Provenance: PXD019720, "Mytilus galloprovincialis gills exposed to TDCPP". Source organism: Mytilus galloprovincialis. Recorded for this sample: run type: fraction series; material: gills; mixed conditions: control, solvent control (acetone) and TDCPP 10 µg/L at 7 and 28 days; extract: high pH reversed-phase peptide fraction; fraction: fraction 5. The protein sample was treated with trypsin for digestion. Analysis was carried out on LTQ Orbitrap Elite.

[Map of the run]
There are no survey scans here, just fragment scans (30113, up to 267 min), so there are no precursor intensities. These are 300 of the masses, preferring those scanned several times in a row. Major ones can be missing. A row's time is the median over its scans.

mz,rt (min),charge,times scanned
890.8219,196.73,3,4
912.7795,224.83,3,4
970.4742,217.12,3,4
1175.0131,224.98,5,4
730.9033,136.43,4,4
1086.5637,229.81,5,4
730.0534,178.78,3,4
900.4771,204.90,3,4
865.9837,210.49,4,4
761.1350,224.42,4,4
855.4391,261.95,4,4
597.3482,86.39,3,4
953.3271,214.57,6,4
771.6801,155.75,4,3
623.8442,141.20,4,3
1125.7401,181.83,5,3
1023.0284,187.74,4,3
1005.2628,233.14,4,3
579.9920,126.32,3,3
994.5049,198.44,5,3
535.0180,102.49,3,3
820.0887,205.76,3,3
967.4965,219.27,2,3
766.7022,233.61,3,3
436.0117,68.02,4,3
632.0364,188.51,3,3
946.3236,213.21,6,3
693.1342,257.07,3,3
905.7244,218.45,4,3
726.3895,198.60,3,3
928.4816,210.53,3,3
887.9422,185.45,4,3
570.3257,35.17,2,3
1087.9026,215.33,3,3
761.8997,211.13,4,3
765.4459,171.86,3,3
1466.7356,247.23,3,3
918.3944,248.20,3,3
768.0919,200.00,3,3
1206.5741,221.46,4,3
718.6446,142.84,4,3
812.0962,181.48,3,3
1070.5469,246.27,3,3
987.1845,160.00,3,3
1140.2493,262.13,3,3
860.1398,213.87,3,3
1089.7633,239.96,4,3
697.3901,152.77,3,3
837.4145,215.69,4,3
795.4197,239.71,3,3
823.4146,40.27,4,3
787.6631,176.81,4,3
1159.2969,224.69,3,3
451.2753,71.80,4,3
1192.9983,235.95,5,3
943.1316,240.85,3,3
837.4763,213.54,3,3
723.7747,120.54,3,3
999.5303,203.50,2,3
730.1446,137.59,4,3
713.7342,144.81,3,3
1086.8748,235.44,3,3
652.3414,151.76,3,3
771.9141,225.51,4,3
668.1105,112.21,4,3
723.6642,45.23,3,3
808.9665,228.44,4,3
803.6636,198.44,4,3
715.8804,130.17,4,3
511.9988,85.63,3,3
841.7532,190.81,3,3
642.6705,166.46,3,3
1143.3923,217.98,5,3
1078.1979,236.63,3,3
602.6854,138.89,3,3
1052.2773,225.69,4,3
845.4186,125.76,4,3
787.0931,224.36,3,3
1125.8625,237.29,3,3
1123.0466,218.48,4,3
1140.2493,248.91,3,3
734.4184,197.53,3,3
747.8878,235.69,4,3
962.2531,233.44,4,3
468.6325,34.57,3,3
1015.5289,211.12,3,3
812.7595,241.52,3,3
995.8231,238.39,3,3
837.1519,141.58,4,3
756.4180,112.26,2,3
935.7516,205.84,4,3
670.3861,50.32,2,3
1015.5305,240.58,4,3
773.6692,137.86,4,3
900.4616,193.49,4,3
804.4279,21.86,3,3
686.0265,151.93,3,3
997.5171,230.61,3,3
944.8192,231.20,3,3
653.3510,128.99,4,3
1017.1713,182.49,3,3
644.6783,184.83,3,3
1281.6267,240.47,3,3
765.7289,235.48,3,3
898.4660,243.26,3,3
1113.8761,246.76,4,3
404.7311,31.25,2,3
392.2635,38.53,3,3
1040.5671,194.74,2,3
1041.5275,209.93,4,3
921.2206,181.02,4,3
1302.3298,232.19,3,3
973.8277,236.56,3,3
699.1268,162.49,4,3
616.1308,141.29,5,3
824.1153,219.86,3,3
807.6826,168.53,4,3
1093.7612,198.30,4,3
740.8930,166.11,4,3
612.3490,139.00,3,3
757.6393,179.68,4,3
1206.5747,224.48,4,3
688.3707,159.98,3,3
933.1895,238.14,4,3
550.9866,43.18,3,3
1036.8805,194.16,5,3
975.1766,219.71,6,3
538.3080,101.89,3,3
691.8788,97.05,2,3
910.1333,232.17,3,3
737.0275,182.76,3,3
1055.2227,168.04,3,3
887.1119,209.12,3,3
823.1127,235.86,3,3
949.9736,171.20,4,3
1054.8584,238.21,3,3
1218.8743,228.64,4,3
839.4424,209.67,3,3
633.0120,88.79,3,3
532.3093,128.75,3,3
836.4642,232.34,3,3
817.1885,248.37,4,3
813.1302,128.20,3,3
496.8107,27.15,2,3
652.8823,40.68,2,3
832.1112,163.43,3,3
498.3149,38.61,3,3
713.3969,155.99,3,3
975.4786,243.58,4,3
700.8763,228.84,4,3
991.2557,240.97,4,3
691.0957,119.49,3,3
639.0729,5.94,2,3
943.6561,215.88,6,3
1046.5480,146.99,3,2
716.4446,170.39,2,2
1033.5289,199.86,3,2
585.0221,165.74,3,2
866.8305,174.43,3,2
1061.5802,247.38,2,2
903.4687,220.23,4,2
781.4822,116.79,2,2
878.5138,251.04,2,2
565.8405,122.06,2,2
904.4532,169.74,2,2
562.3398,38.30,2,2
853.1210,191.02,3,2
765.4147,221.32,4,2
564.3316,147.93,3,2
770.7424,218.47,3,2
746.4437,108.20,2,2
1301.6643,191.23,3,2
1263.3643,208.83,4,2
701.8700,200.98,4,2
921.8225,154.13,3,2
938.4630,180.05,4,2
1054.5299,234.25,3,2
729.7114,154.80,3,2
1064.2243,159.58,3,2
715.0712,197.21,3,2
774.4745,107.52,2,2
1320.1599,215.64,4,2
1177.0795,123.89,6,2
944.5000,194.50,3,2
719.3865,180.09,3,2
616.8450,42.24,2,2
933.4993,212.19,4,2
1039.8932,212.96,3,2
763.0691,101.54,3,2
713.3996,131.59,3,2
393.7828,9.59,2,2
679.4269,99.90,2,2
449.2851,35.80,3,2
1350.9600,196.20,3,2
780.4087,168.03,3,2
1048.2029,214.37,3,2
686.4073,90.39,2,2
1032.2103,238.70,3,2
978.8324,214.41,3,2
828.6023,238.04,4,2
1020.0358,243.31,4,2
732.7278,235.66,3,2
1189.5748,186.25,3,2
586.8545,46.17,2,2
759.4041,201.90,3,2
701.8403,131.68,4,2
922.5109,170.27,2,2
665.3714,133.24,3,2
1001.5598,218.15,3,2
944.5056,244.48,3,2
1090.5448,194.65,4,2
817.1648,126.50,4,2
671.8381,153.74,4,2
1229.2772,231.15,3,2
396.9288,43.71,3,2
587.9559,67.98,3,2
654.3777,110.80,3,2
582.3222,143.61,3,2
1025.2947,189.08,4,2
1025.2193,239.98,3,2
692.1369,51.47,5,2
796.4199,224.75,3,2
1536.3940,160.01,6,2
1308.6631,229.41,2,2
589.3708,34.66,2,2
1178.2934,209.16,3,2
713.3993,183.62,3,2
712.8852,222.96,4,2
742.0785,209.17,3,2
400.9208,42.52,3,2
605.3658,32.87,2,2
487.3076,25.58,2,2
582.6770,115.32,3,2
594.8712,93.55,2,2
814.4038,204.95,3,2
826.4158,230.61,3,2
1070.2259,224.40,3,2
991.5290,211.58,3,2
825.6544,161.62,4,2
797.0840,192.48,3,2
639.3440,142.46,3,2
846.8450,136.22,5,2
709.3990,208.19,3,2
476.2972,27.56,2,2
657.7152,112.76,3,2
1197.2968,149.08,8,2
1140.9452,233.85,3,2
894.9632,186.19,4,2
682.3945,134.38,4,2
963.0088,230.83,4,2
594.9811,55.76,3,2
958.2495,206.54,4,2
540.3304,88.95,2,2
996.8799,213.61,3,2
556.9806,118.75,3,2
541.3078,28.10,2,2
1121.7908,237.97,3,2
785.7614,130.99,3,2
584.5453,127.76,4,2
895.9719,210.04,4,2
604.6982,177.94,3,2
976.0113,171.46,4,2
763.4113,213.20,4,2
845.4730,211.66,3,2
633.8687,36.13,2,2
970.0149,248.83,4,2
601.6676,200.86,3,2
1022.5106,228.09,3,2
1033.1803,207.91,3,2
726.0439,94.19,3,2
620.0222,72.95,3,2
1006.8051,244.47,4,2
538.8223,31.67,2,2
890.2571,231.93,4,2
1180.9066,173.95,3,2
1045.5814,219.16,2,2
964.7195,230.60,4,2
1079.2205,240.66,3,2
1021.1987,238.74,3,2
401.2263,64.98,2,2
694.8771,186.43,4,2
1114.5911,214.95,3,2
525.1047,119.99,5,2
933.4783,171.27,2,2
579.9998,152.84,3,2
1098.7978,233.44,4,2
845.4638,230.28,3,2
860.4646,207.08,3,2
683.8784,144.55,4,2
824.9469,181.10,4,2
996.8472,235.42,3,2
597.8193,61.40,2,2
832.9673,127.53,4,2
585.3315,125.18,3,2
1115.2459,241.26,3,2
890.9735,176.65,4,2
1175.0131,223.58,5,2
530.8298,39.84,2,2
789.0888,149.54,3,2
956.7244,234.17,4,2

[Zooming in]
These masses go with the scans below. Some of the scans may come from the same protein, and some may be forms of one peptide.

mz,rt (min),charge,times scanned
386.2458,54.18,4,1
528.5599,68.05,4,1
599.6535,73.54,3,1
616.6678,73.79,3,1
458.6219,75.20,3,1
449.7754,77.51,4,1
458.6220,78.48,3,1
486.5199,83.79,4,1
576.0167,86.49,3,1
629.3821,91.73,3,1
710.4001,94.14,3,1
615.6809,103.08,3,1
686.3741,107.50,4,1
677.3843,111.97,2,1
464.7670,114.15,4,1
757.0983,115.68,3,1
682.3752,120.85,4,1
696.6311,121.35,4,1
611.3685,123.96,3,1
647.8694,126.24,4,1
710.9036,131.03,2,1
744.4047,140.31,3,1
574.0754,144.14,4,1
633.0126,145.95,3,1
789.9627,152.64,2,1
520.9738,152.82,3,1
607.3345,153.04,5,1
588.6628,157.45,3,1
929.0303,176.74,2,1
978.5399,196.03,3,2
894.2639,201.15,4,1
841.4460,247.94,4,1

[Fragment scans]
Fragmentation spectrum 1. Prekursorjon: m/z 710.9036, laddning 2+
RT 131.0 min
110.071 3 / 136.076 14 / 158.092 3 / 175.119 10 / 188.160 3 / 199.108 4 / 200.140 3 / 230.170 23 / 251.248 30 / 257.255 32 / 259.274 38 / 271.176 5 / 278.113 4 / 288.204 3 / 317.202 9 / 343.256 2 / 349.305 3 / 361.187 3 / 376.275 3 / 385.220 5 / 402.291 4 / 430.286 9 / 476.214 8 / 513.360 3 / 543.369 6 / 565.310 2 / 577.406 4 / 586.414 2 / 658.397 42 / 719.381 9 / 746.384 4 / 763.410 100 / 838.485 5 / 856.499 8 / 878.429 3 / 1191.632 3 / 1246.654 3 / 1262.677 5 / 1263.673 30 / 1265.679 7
Ranking:
1. [+229.1629]-SLLDPTYNIR: firm
From: Uncharacterized protein (MGAL_10B088309, A0A8B6G622)
Assignments: 136.076 imm Y; 158.092 y1-NH3; 175.119 y1; 199.108 internal-PT; 230.170 tag ion; 271.176 y2-NH3; 278.113 internal-YN; 288.204 y2; 317.202 b1; 385.220 y3-NH3; 402.291 a2; 430.286 b2; 476.214 internal-PTYN; 543.369 b3; 565.310 y4; 658.397 b4; 746.384 y6-NH3; 763.410 y6; 838.485 b6-H2O; 856.499 b6; 878.429 y7

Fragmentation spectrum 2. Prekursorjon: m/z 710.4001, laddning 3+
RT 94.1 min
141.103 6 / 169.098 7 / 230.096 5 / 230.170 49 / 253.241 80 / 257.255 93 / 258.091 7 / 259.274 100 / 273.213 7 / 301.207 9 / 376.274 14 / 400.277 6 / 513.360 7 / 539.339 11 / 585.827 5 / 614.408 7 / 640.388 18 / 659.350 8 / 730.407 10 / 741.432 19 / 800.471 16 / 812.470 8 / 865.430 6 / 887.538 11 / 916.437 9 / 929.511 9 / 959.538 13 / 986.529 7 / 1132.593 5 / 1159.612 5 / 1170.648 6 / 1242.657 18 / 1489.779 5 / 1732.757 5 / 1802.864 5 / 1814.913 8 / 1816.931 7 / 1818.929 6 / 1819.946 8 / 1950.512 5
Ranking:
1. [+229.1629]-ANK[+229.1629]DGPEFATTYK[+229.1629]: firm
From: Vacuolar protein sorting-associated protein 13A/C (MGAL_10B070249, A0A8B6GML2)
Assignments: 230.170 tag ion; 273.213 a1; 301.207 b1; 376.274 y1; 539.339 y2; 585.827 b7++; 640.388 y3; 741.432 y4; 812.470 y5; 887.538 b4; 959.538 y6; 1170.648 b7; 1242.657 y9

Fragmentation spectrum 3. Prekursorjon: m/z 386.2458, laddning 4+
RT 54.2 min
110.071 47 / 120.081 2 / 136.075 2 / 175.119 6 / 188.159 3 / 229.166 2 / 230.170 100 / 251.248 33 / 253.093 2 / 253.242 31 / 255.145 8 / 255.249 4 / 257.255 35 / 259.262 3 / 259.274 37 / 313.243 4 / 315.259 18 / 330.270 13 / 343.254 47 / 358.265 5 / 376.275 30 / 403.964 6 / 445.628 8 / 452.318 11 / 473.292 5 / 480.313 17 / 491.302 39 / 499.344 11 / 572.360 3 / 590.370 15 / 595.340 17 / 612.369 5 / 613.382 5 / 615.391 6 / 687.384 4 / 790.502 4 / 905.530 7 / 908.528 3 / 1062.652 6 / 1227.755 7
Ranking:
1. [+229.1629]-LHDK[+229.1629]VDK[+229.1629]: firm
From: Tripartite motif-containing protein 2/3 (MGAL_10B088142, A0A8B6EQ81)
Assignments: 110.071 imm H; 230.170 tag ion; 253.093 internal-HD; 315.259 a1; 343.254 b1; 358.265 y1-H2O; 376.275 y1; 452.318 a2; 473.292 y2-H2O; 480.313 b2; 491.302 y2; 572.360 y3-H2O; 590.370 y3; 595.340 b3; 687.384 internal-DK[+229.1629]VD; 1062.652 y5

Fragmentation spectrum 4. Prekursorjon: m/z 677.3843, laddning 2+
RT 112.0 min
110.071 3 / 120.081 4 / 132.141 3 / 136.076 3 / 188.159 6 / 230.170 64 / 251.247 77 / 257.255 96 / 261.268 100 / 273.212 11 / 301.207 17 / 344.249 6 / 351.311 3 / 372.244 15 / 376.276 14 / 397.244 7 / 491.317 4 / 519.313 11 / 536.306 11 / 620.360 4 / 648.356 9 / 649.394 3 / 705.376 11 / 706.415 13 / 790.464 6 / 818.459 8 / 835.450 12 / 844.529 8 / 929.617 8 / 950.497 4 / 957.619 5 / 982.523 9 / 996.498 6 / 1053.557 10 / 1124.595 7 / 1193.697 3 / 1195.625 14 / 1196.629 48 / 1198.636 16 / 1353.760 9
Ranking:
1. [+229.1629]-AAFEGLC[+57.0215]K[+229.1629]: firm
From: Heat shock protein 90 (hsp90-2, C0Z203)
Assignments: 120.081 imm F; 230.170 tag ion; 273.212 a1; 301.207 b1; 344.249 a2; 372.244 b2; 376.276 y1; 491.317 a3; 519.313 b3; 536.306 y2; 620.360 a4; 648.356 b4; 649.394 y3; 705.376 b5; 706.415 y4; 790.464 a6; 818.459 b6; 835.450 y5; 982.523 y6; 1053.557 y7; 1353.760 parent

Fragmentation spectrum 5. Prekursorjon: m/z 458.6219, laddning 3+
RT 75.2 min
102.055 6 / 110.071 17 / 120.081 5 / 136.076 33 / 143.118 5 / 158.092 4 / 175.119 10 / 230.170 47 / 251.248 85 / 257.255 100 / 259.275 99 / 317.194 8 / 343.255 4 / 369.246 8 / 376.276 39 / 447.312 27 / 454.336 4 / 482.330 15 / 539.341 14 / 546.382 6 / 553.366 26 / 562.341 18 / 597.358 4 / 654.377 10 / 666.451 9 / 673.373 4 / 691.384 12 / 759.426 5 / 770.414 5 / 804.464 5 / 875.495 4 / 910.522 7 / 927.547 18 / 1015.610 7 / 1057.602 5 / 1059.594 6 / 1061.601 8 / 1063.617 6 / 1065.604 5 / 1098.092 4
Ranking:
1. [+229.1629]-RIALEDAK[+229.1629]: firm
From: Spectrin beta (MGAL_10B018928, A0A8B6F9T9)
Assignments: 102.055 imm E; 230.170 tag ion; 376.276 y1; 447.312 y2; 482.330 b2-NH3; 553.366 b3-NH3; 562.341 y3; 666.451 b4-NH3; 673.373 y4-H2O; 691.384 y4; 804.464 y5; 910.522 b6-NH3; 927.547 b6

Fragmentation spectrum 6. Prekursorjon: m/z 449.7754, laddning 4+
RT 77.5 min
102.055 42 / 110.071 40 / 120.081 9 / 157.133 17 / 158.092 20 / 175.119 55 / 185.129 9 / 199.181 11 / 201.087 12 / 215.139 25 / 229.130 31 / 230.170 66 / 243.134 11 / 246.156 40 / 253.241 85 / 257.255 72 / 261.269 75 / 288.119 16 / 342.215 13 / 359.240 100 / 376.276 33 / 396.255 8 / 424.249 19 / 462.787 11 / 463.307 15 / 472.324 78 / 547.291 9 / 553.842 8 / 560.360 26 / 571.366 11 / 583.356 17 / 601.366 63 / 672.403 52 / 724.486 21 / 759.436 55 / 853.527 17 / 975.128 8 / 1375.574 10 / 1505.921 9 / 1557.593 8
Ranking:
1. [+229.1629]-K[+229.1629]HEAISAEILAR: firm
From: Spectrin beta (MGAL_10B018928, A0A8B6F9T9)
Assignments: 102.055 imm E; 110.071 imm H; 157.133 internal-AI-CO; 158.092 y1-NH3; 175.119 y1; 185.129 internal-AI; 201.087 internal-EA; 215.139 internal-EI-CO; 229.130 y2-NH3; 230.170 tag ion; 243.134 internal-EI; 246.156 y2; 288.119 internal-SAE; 342.215 y3-NH3; 359.240 y3; 462.787 b4++; 472.324 y4; 553.842 b6-H2O++; 583.356 y5-H2O; 601.366 y5; 672.403 y6; 724.486 b2; 759.436 y7; 853.527 b3

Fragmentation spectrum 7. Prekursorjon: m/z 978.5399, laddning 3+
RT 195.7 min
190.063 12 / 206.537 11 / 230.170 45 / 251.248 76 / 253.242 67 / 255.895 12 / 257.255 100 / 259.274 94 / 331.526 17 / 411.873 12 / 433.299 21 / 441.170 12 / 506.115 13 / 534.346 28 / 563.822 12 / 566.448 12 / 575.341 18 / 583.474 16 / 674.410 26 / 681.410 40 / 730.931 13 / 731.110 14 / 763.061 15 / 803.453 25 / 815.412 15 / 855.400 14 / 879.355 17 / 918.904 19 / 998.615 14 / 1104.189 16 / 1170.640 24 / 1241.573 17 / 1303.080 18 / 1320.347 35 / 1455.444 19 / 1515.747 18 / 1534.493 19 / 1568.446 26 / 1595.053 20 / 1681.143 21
Ranking:
1. [+229.1629]-MTIVEIRDPDAIVEGGDVLFTGK[+229.1629]: good
From: Dimethylargininase (MGAL_10B057303, A0A8B6D255)
Assignments: 230.170 tag ion; 433.299 y2; 534.346 y3; 575.341 b3; 674.410 b4; 681.410 y4; 803.453 b5; 1170.640 b8-NH3

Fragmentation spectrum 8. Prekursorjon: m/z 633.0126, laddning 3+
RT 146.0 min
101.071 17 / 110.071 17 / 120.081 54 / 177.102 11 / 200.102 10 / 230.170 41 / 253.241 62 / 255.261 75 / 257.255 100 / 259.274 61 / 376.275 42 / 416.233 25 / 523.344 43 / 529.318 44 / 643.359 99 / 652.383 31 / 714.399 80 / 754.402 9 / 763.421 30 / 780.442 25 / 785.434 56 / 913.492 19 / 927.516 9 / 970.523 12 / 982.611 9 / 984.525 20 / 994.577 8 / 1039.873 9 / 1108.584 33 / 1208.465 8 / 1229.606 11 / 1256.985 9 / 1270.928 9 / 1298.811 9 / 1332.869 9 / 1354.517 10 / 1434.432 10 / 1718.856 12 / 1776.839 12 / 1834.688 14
Ranking:
1. [+229.1629]-DALNAAQGFQEFK[+229.1629]: firm
From: Spectrin beta (MGAL_10B018928, A0A8B6F9T9)
Assignments: 101.071 imm Q; 120.081 imm F; 200.102 internal-AQ; 230.170 tag ion; 376.275 y1; 416.233 b2; 523.344 y2; 529.318 b3; 643.359 b4; 652.383 y3; 714.399 b5; 763.421 y4-NH3; 780.442 y4; 785.434 b6; 913.492 b7; 927.516 y5; 970.523 b8; 984.525 y6

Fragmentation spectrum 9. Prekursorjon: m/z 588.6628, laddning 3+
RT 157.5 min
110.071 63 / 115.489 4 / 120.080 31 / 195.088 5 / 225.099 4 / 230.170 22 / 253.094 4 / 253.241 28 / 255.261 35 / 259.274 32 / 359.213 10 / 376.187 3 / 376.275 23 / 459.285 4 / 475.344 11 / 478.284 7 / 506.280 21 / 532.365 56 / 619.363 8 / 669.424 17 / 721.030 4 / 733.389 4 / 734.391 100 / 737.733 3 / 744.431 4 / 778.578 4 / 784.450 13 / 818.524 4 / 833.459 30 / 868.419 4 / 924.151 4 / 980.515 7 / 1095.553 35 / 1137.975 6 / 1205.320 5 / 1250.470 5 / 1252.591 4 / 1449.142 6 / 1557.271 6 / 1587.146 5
Ranking:
1. [+229.1629]-EFLDVFDHGVK[+229.1629]: firm
From: EF-hand domain-containing protein (MGAL_10B017415, A0A8B6ELY9)
Assignments: 110.071 imm H; 120.080 imm F; 195.088 internal-HG; 225.099 internal-DH-CO; 230.170 tag ion; 253.094 internal-DH; 359.213 b1; 376.187 internal-FLD; 376.275 y1; 475.344 y2; 478.284 a2; 506.280 b2; 532.365 y3; 619.363 b3; 669.424 y4; 734.391 b4; 784.450 y5; 833.459 b5; 1095.553 b7

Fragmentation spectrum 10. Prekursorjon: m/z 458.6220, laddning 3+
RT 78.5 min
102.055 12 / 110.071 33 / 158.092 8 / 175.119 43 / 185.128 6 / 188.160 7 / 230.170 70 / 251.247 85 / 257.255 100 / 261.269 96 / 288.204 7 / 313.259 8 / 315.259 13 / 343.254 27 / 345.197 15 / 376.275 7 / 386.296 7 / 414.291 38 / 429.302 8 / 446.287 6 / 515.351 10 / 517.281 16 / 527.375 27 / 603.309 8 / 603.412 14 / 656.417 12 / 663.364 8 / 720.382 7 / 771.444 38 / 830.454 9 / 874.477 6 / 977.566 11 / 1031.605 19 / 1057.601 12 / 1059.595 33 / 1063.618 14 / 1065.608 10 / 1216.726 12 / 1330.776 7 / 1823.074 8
Ranking:
1. [+229.1629]-IALEDAK[+229.1629]R: firm
From: Spectrin beta (MGAL_10B018928, A0A8B6F9T9)
Assignments: 102.055 imm E; 158.092 y1-NH3; 175.119 y1; 230.170 tag ion; 315.259 a1; 343.254 b1; 386.296 a2; 414.291 b2; 515.351 y2-NH3; 527.375 b3; 603.412 y3; 656.417 b4; 771.444 b5; 830.454 y5-NH3; 1031.605 y7

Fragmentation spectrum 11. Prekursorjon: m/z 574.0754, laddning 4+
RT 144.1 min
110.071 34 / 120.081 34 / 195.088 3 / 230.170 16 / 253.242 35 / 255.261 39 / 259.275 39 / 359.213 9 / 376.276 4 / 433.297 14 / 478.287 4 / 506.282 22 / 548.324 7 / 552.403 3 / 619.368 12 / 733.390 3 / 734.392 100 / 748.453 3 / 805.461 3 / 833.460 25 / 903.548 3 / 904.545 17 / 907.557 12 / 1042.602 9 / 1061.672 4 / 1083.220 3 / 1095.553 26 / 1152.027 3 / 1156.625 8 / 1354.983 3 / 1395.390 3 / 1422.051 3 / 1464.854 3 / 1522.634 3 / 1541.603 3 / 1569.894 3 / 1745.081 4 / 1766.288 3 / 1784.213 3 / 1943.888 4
Relative to scan 9, this peptide measures about 529.31 Da heavier. The peaks in common include that scan's b1, b2, b3, b4, b5, b7 and y1. Moved by the same mass: that scan's y3 to 1061.672 (y6 here).
Ranking:
1. [+229.1629]-EFLDVFDHGVK[+229.1629]DGK[+229.1629]: firm
From: EF-hand domain-containing protein (MGAL_10B017415, A0A8B6ELY9)
Assignments: 110.071 imm H; 120.081 imm F; 195.088 internal-HG; 230.170 tag ion; 359.213 b1; 376.276 y1; 433.297 y2; 478.287 a2; 506.282 b2; 548.324 y3; 619.368 b3; 734.392 b4; 805.461 a5; 833.460 b5; 1061.672 y6; 1095.553 b7

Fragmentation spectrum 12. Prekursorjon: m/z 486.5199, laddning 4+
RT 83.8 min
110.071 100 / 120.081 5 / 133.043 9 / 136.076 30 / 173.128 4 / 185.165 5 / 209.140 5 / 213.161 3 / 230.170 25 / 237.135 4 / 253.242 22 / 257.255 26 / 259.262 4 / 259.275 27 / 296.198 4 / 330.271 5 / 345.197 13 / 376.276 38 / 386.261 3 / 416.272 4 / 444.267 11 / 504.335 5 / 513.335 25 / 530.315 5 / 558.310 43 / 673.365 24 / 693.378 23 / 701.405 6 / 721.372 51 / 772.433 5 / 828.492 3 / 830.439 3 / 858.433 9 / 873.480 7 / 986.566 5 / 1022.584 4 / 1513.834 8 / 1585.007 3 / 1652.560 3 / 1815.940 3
Ranking:
1. [+229.1629]-DVNYHVITVC[+57.0215]HK[+229.1629]: firm
From: Tyrosine-protein kinase (MGAL_10B023883, A0A8B6DJV8)
Assignments: 110.071 imm H; 133.043 imm C(cam); 136.076 imm Y; 185.165 internal-VI-CO; 209.140 internal-HV-CO; 213.161 internal-VI; 230.170 tag ion; 237.135 internal-HV; 345.197 b1; 376.276 y1; 416.272 a2; 444.267 b2; 513.335 y2; 530.315 a3; 558.310 b3; 673.365 y3; 693.378 y9++; 721.372 b4; 772.433 y4; 830.439 a5; 858.433 b5; 873.480 y5; 986.566 y6

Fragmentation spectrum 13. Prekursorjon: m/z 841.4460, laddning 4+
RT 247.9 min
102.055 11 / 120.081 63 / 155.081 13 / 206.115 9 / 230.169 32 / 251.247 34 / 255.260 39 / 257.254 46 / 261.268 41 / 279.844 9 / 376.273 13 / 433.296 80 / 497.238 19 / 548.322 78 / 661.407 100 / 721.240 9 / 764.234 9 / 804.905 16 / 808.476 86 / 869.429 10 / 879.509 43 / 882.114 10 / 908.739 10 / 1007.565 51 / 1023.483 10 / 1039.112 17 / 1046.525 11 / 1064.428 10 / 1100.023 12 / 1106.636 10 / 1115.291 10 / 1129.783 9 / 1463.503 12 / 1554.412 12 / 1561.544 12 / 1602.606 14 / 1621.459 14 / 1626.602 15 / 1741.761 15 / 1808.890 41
Ranking:
1. [+229.1629]-YK[+229.1629]PDSDDLSEEAVTTFVQAFLDGK[+229.1629]: good
From: Protein disulfide-isomerase (MGAL_10B011470, A0A8B6EJ02)
Assignments: 102.055 imm E; 120.081 imm F; 230.169 tag ion; 376.273 y1; 433.296 y2; 548.322 y3; 661.407 y4; 804.905 b10++; 808.476 y5; 869.429 b11++; 879.509 y6; 1007.565 y7; 1046.525 b15-H2O++; 1106.636 y8; 1808.890 b12

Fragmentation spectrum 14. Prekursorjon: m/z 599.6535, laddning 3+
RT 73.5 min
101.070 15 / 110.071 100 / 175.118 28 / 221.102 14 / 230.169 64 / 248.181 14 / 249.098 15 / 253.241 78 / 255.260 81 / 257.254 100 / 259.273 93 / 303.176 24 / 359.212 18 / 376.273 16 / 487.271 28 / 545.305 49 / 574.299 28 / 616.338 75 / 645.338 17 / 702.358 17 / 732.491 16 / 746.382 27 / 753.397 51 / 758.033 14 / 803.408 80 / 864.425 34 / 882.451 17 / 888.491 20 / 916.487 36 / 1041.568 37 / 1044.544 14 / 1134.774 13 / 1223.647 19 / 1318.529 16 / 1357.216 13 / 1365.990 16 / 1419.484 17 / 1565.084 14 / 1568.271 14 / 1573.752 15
Ranking:
1. [+229.1629]-EQSATGLQHAIEQR: firm
From: Vacuolar protein sorting-associated protein 13A/C (MGAL_10B070249, A0A8B6GML2)
Assignments: 101.070 imm Q; 110.071 imm H; 175.118 y1; 230.169 tag ion; 303.176 y2; 359.212 b1; 487.271 b2; 545.305 y4; 574.299 b3; 616.338 y5; 645.338 b4; 746.382 b5; 753.397 y6; 803.408 b6; 864.425 y7-NH3; 888.491 a7; 916.487 b7; 1044.544 b8; 1223.647 y11

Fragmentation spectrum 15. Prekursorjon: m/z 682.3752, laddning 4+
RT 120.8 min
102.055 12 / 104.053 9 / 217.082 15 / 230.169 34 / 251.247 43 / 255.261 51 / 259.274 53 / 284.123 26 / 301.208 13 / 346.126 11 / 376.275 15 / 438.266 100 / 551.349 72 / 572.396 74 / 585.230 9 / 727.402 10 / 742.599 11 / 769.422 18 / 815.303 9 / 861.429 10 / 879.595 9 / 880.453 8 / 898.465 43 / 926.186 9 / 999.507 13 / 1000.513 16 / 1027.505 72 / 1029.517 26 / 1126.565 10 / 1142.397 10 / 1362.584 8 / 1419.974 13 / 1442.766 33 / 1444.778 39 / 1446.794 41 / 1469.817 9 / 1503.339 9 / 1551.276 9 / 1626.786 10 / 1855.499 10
Ranking:
1. [+229.1629]-AHLMSEEVPADWDSK[+229.1629]PVK[+229.1629]: firm
From: Protein disulfide-isomerase (MGAL_10B011470, A0A8B6EJ02)
Assignments: 102.055 imm E; 104.053 imm M; 217.082 internal-SE; 230.169 tag ion; 284.123 internal-PAD; 301.208 b1; 346.126 internal-SEE; 376.275 y1; 438.266 b2; 551.349 b3; 572.396 y3; 585.230 internal-PADWD; 769.422 b5; 880.453 b6-H2O; 898.465 b6; 999.507 a7; 1000.513 a7 13C; 1027.505 b7; 1126.565 b8

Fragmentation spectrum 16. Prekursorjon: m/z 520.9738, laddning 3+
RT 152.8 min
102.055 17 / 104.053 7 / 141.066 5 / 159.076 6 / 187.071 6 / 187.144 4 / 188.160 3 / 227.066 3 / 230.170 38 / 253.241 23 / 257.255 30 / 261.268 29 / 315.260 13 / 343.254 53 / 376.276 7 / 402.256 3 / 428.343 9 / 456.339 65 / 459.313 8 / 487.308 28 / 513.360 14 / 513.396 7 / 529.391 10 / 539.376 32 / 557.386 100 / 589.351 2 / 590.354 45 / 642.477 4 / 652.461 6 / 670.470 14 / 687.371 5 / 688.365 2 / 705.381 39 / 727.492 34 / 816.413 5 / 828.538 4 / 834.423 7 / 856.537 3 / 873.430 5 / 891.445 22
Ranking:
1. [+229.1629]-LITLGEDMT[-18.0106]K[+229.1629]: good
From: Protein disulfide-isomerase (MGAL_10B011470, A0A8B6EJ02)
Assignments: 102.055 imm E; 104.053 imm M; 159.076 internal-GE-CO; 187.071 internal-GE; 230.170 tag ion; 315.260 a1; 343.254 b1; 376.276 y1; 428.343 a2; 456.339 b2; 459.313 y2; 529.391 a3; 539.376 b3-H2O; 557.386 b3; 590.354 y3; 642.477 a4; 652.461 b4-H2O; 670.470 b4; 687.371 y4-H2O; 705.381 y4; 727.492 b5; 816.413 y5-H2O; 828.538 a6; 834.423 y5; 856.537 b6; 873.430 y6-H2O; 891.445 y6

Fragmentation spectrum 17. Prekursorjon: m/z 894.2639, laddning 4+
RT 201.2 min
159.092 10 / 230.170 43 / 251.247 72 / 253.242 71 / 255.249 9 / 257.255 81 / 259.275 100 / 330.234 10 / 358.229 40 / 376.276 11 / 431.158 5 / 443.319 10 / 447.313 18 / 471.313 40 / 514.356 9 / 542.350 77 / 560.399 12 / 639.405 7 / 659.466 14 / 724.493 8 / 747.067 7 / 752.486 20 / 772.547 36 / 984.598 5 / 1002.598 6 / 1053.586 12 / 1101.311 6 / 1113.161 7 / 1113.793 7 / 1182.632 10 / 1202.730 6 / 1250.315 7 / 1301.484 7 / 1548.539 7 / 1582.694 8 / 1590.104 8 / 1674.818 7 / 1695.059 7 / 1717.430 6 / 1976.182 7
Ranking:
1. [+229.1629]-QLAPIWDELGEK[+229.1629]FNDK[+229.1629]DDIVIAK[+229.1629]: firm
From: Protein disulfide-isomerase (MGAL_10B011470, A0A8B6EJ02)
Assignments: 159.092 imm W; 230.170 tag ion; 330.234 y4++; 358.229 b1; 376.276 y1; 431.158 internal-WDE; 443.319 a2; 447.313 y2; 471.313 b2; 514.356 a3; 542.350 b3; 560.399 y3; 639.405 b4; 659.466 y4; 724.493 a5; 752.486 b5; 772.547 y5; 984.598 y7-H2O; 1002.598 y7; 1053.586 b7; 1182.632 b8

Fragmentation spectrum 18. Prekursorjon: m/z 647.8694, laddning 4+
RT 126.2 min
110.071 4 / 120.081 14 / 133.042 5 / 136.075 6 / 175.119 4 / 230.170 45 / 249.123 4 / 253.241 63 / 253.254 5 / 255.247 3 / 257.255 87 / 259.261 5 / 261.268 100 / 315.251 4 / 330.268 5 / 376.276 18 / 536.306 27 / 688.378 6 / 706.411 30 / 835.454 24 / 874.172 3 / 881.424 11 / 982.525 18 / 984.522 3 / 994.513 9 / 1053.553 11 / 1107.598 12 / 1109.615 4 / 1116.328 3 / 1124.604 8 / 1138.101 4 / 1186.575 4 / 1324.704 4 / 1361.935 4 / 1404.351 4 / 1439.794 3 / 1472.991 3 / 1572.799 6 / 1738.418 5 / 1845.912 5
Relative to scan 4, the neutral mass is about 1234.69 Da heavier. The peaks in common include scan 4's y1, y2, y4, y5, y6 and y7.
Ranking:
1. [+229.1629]-K[+229.1629]FEEDK[+229.1629]AAFEGLC[+57.0215]K[+229.1629]: firm
From: Heat shock protein 90 (hsp90-2, C0Z203)
Assignments: 120.081 imm F; 133.042 imm C(cam); 230.170 tag ion; 376.276 y1; 536.306 y2; 706.411 y4; 835.454 y5; 982.525 y6; 1053.553 y7; 1107.598 b5; 1124.604 y8

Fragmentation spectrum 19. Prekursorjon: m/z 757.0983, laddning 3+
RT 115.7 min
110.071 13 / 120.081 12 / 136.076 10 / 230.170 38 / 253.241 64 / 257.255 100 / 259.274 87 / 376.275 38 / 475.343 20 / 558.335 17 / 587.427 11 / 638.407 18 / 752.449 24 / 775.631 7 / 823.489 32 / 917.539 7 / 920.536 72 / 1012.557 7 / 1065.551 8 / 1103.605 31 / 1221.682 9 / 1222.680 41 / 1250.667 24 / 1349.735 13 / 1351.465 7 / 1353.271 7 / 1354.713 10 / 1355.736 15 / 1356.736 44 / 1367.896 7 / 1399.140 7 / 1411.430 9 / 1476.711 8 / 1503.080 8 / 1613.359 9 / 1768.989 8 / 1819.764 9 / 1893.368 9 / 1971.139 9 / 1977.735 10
Ranking:
1. [+229.1629]-K[+229.1629]GDGTEGFVPANYVK[+229.1629]: firm
From: Spectrin beta (MGAL_10B018928, A0A8B6F9T9)
Assignments: 120.081 imm F; 136.076 imm Y; 230.170 tag ion; 376.275 y1; 475.343 y2; 587.427 b1; 638.407 y3; 752.449 y4; 823.489 y5; 917.539 b5; 920.536 y6; 1103.605 b7; 1222.680 a8; 1250.667 b8; 1349.735 b9

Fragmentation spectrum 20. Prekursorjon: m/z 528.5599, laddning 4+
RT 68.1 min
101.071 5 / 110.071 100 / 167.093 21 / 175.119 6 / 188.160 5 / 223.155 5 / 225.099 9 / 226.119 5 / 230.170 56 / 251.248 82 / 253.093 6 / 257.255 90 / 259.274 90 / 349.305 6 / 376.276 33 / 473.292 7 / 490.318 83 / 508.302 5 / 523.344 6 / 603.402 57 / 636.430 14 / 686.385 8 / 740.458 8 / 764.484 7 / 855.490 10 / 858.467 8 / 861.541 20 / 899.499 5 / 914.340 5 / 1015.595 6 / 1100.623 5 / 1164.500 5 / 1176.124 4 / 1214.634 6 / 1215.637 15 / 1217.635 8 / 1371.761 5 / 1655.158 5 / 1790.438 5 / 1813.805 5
Ranking:
1. [+229.1629]-K[+229.1629]AQDNLQDHLNK[+229.1629]: firm
From: Spectrin beta (MGAL_10B018928, A0A8B6F9T9)
Assignments: 101.071 imm Q; 110.071 imm H; 230.170 tag ion; 376.276 y1; 473.292 y2-NH3; 490.318 y2; 508.302 b5++; 603.402 y3; 686.385 b8++; 740.458 y4; 855.490 y5; 1015.595 b5; 1371.761 b8

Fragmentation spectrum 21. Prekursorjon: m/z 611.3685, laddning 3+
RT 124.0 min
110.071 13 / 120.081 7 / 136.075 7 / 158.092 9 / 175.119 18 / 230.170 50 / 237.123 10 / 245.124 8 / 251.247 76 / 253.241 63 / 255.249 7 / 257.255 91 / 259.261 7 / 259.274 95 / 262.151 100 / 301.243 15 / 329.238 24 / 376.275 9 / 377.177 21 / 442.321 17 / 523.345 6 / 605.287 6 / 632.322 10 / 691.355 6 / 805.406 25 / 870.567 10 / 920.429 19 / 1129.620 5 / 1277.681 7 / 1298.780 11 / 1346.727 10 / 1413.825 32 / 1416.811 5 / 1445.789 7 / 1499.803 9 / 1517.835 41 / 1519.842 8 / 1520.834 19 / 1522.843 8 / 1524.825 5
Ranking:
1. [+229.1629]-VILK[+229.1629]DTVLDDSR: firm
From: Vacuolar protein sorting-associated protein 13A/C (MGAL_10B070249, A0A8B6GML2)
Assignments: 158.092 y1-NH3; 175.119 y1; 230.170 tag ion; 245.124 y2-NH3; 262.151 y2; 301.243 a1; 329.238 b1; 377.177 y3; 442.321 b2; 605.287 y5; 805.406 y7; 920.429 y8; 1277.681 y9

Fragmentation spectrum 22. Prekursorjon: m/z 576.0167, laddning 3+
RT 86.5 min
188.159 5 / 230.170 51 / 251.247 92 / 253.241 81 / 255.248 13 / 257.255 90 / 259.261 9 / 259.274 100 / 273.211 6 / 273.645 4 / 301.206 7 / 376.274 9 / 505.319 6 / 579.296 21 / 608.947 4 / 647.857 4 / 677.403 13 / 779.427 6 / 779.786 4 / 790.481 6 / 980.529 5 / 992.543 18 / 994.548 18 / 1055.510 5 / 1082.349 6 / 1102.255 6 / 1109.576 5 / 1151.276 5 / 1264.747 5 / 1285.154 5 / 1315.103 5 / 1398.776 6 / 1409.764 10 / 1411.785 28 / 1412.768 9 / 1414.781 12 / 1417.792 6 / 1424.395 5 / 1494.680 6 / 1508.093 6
Ranking:
1. [+229.1629]-AYDK[+229.1629]ITAEK[+229.1629]: good
From: Acyl carrier protein (MGAL_10B071797, A0A8B6CIW7)
Assignments: 230.170 tag ion; 273.211 a1; 301.206 b1; 376.274 y1; 505.319 y2; 579.296 b3; 677.403 y4; 790.481 y5

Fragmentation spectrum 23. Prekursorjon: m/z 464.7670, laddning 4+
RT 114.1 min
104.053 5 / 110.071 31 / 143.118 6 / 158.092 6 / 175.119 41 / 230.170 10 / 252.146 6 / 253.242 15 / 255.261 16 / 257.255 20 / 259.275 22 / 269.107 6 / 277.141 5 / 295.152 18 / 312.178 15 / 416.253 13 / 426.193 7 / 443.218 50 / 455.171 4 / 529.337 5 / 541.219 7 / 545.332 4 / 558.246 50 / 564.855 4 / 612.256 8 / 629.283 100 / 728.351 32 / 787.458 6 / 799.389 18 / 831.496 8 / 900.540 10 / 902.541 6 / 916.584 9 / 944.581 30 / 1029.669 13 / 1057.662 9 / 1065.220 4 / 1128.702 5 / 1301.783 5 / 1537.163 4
Ranking:
1. [+229.1629]-K[+229.1629]DELLAVADMHR: firm
From: Spectrin beta (MGAL_10B018928, A0A8B6F9T9)
Assignments: 104.053 imm M; 110.071 imm H; 158.092 y1-NH3; 175.119 y1; 230.170 tag ion; 269.107 internal-MH; 295.152 y2-NH3; 312.178 y2; 416.253 b3++; 426.193 y3-NH3; 443.218 y3; 455.171 internal-ADMH; 529.337 b5++; 541.219 y4-NH3; 558.246 y4; 564.855 b6++; 612.256 y5-NH3; 629.283 y5; 728.351 y6; 799.389 y7; 831.496 b3; 916.584 a4; 944.581 b4; 1029.669 a5; 1057.662 b5; 1128.702 b6

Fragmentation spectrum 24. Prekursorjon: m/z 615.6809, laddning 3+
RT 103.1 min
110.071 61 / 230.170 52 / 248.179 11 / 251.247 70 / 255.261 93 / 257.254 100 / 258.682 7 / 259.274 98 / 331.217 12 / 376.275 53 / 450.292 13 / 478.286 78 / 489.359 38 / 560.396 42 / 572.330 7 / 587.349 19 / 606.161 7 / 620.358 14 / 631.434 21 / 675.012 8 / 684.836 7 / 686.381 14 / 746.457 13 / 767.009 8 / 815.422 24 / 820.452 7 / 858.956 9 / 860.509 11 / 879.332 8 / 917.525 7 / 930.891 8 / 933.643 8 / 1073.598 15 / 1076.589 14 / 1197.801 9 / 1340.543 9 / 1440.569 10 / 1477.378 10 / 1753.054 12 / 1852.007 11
Ranking:
1. [+229.1629]-TFHAELGNDAALK[+229.1629]: firm
From: Tyrosine-protein kinase (MGAL_10B023883, A0A8B6DJV8)
Assignments: 110.071 imm H; 230.170 tag ion; 331.217 b1; 376.275 y1; 450.292 a2; 478.286 b2; 489.359 y2; 560.396 y3; 587.349 a3; 631.434 y4; 686.381 b4; 746.457 y5; 815.422 b5; 860.509 y6; 917.525 y7

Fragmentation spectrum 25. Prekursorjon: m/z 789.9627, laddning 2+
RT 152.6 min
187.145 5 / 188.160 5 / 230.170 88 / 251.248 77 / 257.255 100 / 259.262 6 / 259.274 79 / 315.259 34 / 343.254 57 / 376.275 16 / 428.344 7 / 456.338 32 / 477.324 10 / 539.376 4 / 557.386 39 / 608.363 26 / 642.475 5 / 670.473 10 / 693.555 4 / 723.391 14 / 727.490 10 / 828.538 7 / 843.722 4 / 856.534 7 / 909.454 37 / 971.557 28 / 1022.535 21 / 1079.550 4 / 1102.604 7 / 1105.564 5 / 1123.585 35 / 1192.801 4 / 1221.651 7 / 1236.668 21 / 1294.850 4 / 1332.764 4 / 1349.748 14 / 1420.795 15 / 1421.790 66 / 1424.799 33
Against scan 16, the neutral mass is about 18.01 Da heavier. Recurring here: that scan's b1, b2, b3, b4, b5, b6 and y1. Moved by the same mass: scan 16's y2 to 477.324, y3 to 608.363, y4 to 723.391, y6 to 909.454.
Ranking:
1. [+229.1629]-LITLGEDMTK[+229.1629]: firm
From: Protein disulfide-isomerase (MGAL_10B011470, A0A8B6EJ02)
Assignments: 230.170 tag ion; 315.259 a1; 343.254 b1; 376.275 y1; 428.344 a2; 456.338 b2; 477.324 y2; 539.376 b3-H2O; 557.386 b3; 608.363 y3; 642.475 a4; 670.473 b4; 723.391 y4; 727.490 b5; 828.538 a6; 856.534 b6; 909.454 y6; 971.557 b7; 1022.535 y7; 1102.604 b8; 1123.585 y8; 1236.668 y9

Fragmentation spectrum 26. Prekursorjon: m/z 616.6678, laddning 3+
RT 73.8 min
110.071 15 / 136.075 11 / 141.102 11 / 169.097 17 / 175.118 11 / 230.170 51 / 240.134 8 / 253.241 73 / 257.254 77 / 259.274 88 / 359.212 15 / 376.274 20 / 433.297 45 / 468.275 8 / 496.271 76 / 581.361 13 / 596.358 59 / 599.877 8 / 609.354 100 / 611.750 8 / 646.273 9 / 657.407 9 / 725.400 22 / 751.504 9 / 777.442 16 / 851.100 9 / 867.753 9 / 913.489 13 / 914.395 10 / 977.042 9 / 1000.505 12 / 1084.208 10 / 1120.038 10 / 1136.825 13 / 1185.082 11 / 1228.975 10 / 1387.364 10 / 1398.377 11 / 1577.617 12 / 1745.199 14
Ranking:
1. [+229.1629]-EHLPAASSTEYGK[+229.1629]: firm
From: Spectrin beta (MGAL_10B018928, A0A8B6F9T9)
Assignments: 110.071 imm H; 136.075 imm Y; 141.102 internal-PA-CO; 169.097 internal-PA; 230.170 tag ion; 240.134 internal-PAA; 359.212 b1; 376.274 y1; 433.297 y2; 468.275 a2; 496.271 b2; 581.361 a3; 596.358 y3; 609.354 b3; 725.400 y4; 777.442 b5; 913.489 y6; 1000.505 y7

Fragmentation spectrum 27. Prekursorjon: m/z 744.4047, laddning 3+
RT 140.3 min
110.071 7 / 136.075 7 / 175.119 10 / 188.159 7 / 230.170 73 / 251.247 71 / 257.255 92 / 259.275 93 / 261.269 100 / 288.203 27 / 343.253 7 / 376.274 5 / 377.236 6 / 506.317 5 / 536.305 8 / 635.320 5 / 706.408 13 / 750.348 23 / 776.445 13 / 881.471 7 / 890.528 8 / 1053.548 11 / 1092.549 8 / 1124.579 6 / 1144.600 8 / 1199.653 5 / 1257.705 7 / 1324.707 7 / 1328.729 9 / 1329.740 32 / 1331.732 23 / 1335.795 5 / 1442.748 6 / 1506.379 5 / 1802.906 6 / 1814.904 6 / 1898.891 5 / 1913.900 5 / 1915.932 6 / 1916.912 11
Against scan 18, the neutral mass is about 357.26 Da lighter. Shared peaks include scan 18's y1, y2, y4 and y7. Shifted by that mass: scan 18's b5 to 750.348 (b4 here).
Ranking:
1. [+229.1629]-FEEDK[+229.1629]AAFEGLC[+57.0215]K[+229.1629]: good
From: Heat shock protein 90 (hsp90-2, C0Z203)
Assignments: 230.170 tag ion; 376.274 y1; 377.236 b1; 536.305 y2; 635.320 b3; 706.408 y4; 750.348 b4; 1053.548 y7; 1124.579 y8

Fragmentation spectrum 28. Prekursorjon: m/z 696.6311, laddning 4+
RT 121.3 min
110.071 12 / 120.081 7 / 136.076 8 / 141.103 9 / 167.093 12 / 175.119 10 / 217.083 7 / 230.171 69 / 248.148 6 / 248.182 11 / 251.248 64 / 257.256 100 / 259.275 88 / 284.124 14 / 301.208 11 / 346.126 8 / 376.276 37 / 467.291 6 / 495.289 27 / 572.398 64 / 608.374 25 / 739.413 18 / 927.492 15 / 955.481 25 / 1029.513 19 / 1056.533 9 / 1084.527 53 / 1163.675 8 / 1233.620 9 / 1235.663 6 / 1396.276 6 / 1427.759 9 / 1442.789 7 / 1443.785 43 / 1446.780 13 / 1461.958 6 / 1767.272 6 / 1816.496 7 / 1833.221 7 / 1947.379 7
Ranking:
1. [+229.1629]-AH[+57.0215]LMSEEVPADWDSK[+229.1629]PVK[+229.1629]: tentative
From: Protein disulfide-isomerase (MGAL_10B011470, A0A8B6EJ02), if the peptide is right
Assignments: 110.071 imm H; 230.171 tag ion; 248.148 b2++; 284.124 internal-PAD; 301.208 b1; 346.126 internal-SEE; 376.276 y1; 467.291 a2; 495.289 b2; 572.398 y3; 608.374 b3; 739.413 b4; 927.492 a6; 955.481 b6; 1056.533 a7; 1084.527 b7

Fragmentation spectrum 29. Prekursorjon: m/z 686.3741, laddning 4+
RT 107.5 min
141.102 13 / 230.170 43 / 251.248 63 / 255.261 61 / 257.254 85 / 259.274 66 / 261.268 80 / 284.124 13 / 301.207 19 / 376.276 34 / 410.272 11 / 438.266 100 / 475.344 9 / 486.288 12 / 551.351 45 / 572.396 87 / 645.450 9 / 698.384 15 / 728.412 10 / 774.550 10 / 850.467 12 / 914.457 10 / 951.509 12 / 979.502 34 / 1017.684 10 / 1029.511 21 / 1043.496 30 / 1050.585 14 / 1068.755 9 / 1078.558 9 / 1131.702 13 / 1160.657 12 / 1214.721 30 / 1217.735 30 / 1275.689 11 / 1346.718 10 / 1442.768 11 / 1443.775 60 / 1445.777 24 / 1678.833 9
Compared with scan 15, the neutral mass is about 16.00 Da heavier. Recurring here: scan 15's b1, b2, b3, y1 and y3. Moved by the same mass: that scan's b6 to 914.457, b7 to 1043.496.
Ranking:
1. [+229.1629]-AHLM[+15.9949]SEEVPADWDSK[+229.1629]PVK[+229.1629]: firm
From: Protein disulfide-isomerase (MGAL_10B011470, A0A8B6EJ02)
Assignments: 230.170 tag ion; 284.124 internal-PAD; 301.207 b1; 376.276 y1; 410.272 a2; 438.266 b2; 475.344 y2; 551.351 b3; 572.396 y3; 698.384 b4; 914.457 b6; 979.502 b7-CH4SO; 1043.496 b7; 1131.702 y6

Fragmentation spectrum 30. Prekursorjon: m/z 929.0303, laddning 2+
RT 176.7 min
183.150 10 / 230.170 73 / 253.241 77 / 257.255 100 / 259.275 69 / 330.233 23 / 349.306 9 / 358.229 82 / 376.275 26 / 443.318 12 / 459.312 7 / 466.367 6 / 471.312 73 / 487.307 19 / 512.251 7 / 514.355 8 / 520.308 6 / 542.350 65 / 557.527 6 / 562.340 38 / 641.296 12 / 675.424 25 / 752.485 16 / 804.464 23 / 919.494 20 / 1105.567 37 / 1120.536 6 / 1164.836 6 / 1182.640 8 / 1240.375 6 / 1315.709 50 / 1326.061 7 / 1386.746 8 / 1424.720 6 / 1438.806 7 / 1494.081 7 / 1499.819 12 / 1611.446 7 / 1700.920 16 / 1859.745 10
Against scan 17, the neutral mass is about 1716.98 Da lighter. Shared peaks include scan 17's b1, b2, b3, b5, b8 and y1.
Ranking:
1. [+229.1629]-QLAPIWDELGEK[+229.1629]: firm
From: Protein disulfide-isomerase (MGAL_10B011470, A0A8B6EJ02)
Assignments: 230.170 tag ion; 330.233 a1; 358.229 b1; 376.275 y1; 443.318 a2; 471.312 b2; 487.307 y2-H2O; 512.251 internal-PIWD; 514.355 a3; 542.350 b3; 562.340 y3; 641.296 internal-PIWDE; 675.424 y4; 752.485 b5; 804.464 y5; 919.494 y6; 1105.567 y7; 1182.640 b8; 1315.709 y9; 1386.746 y10; 1499.819 y11

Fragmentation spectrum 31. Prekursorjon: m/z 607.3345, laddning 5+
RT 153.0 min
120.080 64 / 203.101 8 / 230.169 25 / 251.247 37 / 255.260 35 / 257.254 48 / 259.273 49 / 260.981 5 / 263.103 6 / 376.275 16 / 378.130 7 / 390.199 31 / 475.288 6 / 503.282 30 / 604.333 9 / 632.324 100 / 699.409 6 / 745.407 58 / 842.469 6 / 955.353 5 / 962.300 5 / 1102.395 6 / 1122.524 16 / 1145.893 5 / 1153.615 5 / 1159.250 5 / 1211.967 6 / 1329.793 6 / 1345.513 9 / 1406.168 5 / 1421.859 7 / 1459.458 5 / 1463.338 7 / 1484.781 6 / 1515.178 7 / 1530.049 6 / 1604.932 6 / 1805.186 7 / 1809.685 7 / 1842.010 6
Ranking:
1. [+229.1629]-C[+57.0215]IELFDDIAEDK[+229.1629]DNYK[+229.1629]K[+229.1629]: good
From: Heat shock protein 90 (hsp90-2, C0Z203)
Assignments: 120.080 imm F; 230.169 tag ion; 263.103 internal-FD; 376.275 y1; 378.130 internal-FDD; 390.199 b1; 475.288 a2; 503.282 b2; 604.333 a3; 632.324 b3; 745.407 b4; 1122.524 b7

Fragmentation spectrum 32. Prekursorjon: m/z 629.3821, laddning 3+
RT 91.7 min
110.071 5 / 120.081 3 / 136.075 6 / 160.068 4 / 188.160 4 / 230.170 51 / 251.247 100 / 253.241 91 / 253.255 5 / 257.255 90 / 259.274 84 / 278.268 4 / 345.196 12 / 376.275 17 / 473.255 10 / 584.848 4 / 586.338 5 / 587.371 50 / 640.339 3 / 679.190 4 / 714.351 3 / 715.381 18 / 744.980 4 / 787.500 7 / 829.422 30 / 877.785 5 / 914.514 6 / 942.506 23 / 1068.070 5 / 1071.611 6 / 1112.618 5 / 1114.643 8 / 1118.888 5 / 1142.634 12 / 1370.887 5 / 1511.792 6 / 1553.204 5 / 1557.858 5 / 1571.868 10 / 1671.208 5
Ranking:
1. [+229.1629]-DQLENIK[+229.1629]PNK[+229.1629]: firm
From: JmjC domain-containing protein (MGAL_10B059642, A0A8B6CQ69)
Assignments: 230.170 tag ion; 345.196 b1; 376.275 y1; 473.255 b2; 586.338 b3; 587.371 y3; 715.381 b4; 829.422 b5; 914.514 a6; 942.506 b6

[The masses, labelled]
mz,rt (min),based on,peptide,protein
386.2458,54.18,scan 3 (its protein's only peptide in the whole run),[+229.1629]-LHDK[+229.1629]VDK[+229.1629],Tripartite motif-containing protein 2/3 (A0A8B6EQ81) (rests on one peptide)
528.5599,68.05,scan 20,[+229.1629]-K[+229.1629]AQDNLQDHLNK[+229.1629],Spectrin beta (A0A8B6F9T9)
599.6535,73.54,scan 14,[+229.1629]-EQSATGLQHAIEQR,Vacuolar protein sorting-associated protein 13A/C (A0A8B6GML2)
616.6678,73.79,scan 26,[+229.1629]-EHLPAASSTEYGK[+229.1629],Spectrin beta (A0A8B6F9T9)
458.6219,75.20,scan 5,[+229.1629]-RIALEDAK[+229.1629],Spectrin beta (A0A8B6F9T9)
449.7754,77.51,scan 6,[+229.1629]-K[+229.1629]HEAISAEILAR,Spectrin beta (A0A8B6F9T9)
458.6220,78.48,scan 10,[+229.1629]-IALEDAK[+229.1629]R,Spectrin beta (A0A8B6F9T9)
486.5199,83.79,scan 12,[+229.1629]-DVNYHVITVC[+57.0215]HK[+229.1629],Tyrosine-protein kinase (A0A8B6DJV8)
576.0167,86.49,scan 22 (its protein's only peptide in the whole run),[+229.1629]-AYDK[+229.1629]ITAEK[+229.1629],Acyl carrier protein (A0A8B6CIW7) (rests on one peptide)
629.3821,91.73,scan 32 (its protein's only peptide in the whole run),[+229.1629]-DQLENIK[+229.1629]PNK[+229.1629],JmjC domain-containing protein (A0A8B6CQ69) (rests on one peptide)
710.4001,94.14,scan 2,[+229.1629]-ANK[+229.1629]DGPEFATTYK[+229.1629],Vacuolar protein sorting-associated protein 13A/C (A0A8B6GML2)
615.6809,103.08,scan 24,[+229.1629]-TFHAELGNDAALK[+229.1629],Tyrosine-protein kinase (A0A8B6DJV8)
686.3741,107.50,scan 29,[+229.1629]-AHLM[+15.9949]SEEVPADWDSK[+229.1629]PVK[+229.1629],Protein disulfide-isomerase (A0A8B6EJ02)
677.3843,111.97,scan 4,[+229.1629]-AAFEGLC[+57.0215]K[+229.1629],hsp90-2
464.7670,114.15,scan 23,[+229.1629]-K[+229.1629]DELLAVADMHR,Spectrin beta (A0A8B6F9T9)
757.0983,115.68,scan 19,[+229.1629]-K[+229.1629]GDGTEGFVPANYVK[+229.1629],Spectrin beta (A0A8B6F9T9)
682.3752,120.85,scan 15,[+229.1629]-AHLMSEEVPADWDSK[+229.1629]PVK[+229.1629],Protein disulfide-isomerase (A0A8B6EJ02)
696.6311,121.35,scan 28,[+229.1629]-AH[+57.0215]LMSEEVPADWDSK[+229.1629]PVK[+229.1629] (only a guess),"Protein disulfide-isomerase (A0A8B6EJ02), if the peptide is right"
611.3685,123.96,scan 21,[+229.1629]-VILK[+229.1629]DTVLDDSR,Vacuolar protein sorting-associated protein 13A/C (A0A8B6GML2)
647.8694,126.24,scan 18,[+229.1629]-K[+229.1629]FEEDK[+229.1629]AAFEGLC[+57.0215]K[+229.1629],hsp90-2
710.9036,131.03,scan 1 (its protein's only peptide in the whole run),[+229.1629]-SLLDPTYNIR,Uncharacterized protein (A0A8B6G622) (rests on one peptide)
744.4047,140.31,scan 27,[+229.1629]-FEEDK[+229.1629]AAFEGLC[+57.0215]K[+229.1629],hsp90-2
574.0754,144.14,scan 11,[+229.1629]-EFLDVFDHGVK[+229.1629]DGK[+229.1629],EF-hand domain-containing protein (A0A8B6ELY9)
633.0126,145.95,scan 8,[+229.1629]-DALNAAQGFQEFK[+229.1629],Spectrin beta (A0A8B6F9T9)
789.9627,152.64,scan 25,[+229.1629]-LITLGEDMTK[+229.1629],Protein disulfide-isomerase (A0A8B6EJ02)
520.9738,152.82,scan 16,[+229.1629]-LITLGEDMT[-18.0106]K[+229.1629],Protein disulfide-isomerase (A0A8B6EJ02)
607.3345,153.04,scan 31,[+229.1629]-C[+57.0215]IELFDDIAEDK[+229.1629]DNYK[+229.1629]K[+229.1629],hsp90-2
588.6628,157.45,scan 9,[+229.1629]-EFLDVFDHGVK[+229.1629],EF-hand domain-containing protein (A0A8B6ELY9)
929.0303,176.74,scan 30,[+229.1629]-QLAPIWDELGEK[+229.1629],Protein disulfide-isomerase (A0A8B6EJ02)
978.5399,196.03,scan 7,[+229.1629]-MTIVEIRDPDAIVEGGDVLFTGK[+229.1629],Dimethylargininase (A0A8B6D255)
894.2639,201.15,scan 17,[+229.1629]-QLAPIWDELGEK[+229.1629]FNDK[+229.1629]DDIVIAK[+229.1629],Protein disulfide-isomerase (A0A8B6EJ02)
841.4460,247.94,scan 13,[+229.1629]-YK[+229.1629]PDSDDLSEEAVTTFVQAFLDGK[+229.1629],Protein disulfide-isomerase (A0A8B6EJ02)

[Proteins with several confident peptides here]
- Scans 2, 14 and 21: 3 peptides of Vacuolar protein sorting-associated protein 13A/C (MGAL_10B070249, A0A8B6GML2). These scans cover residues 626-639, 965-977 and 1444-1455 of its 2456 residues.
- Scans 4, 18, 27 and 31: 4 peptides of Heat shock protein 90 (hsp90-2, C0Z203). These scans cover residues 412-428 and 552-565 of its 722 residues.
- Scans 5, 6, 8, 10, 19, 20, 23 and 26: 8 peptides of Spectrin beta (MGAL_10B018928, A0A8B6F9T9). These scans cover residues 480-491, 849-863, 947-955, 1369-1381, 1604-1616, 1771-1782 and 2003-2014 of its 2377 residues.
- Scans 9 and 11: 2 peptides of EF-hand domain-containing protein (MGAL_10B017415, A0A8B6ELY9). These scans cover residues 115-128 of its 161 residues.
- Scans 12 and 24: 2 peptides of Tyrosine-protein kinase (MGAL_10B023883, A0A8B6DJV8). These scans cover residues 64-75 and 262-274 of its 511 residues.
- Scans 13, 15, 16, 17, 25, 29 and 30: 5 peptides of Protein disulfide-isomerase (MGAL_10B011470, A0A8B6EJ02). These scans cover residues 313-346, 349-366 and 398-420 of its 497 residues. Scan 28 may belong here too.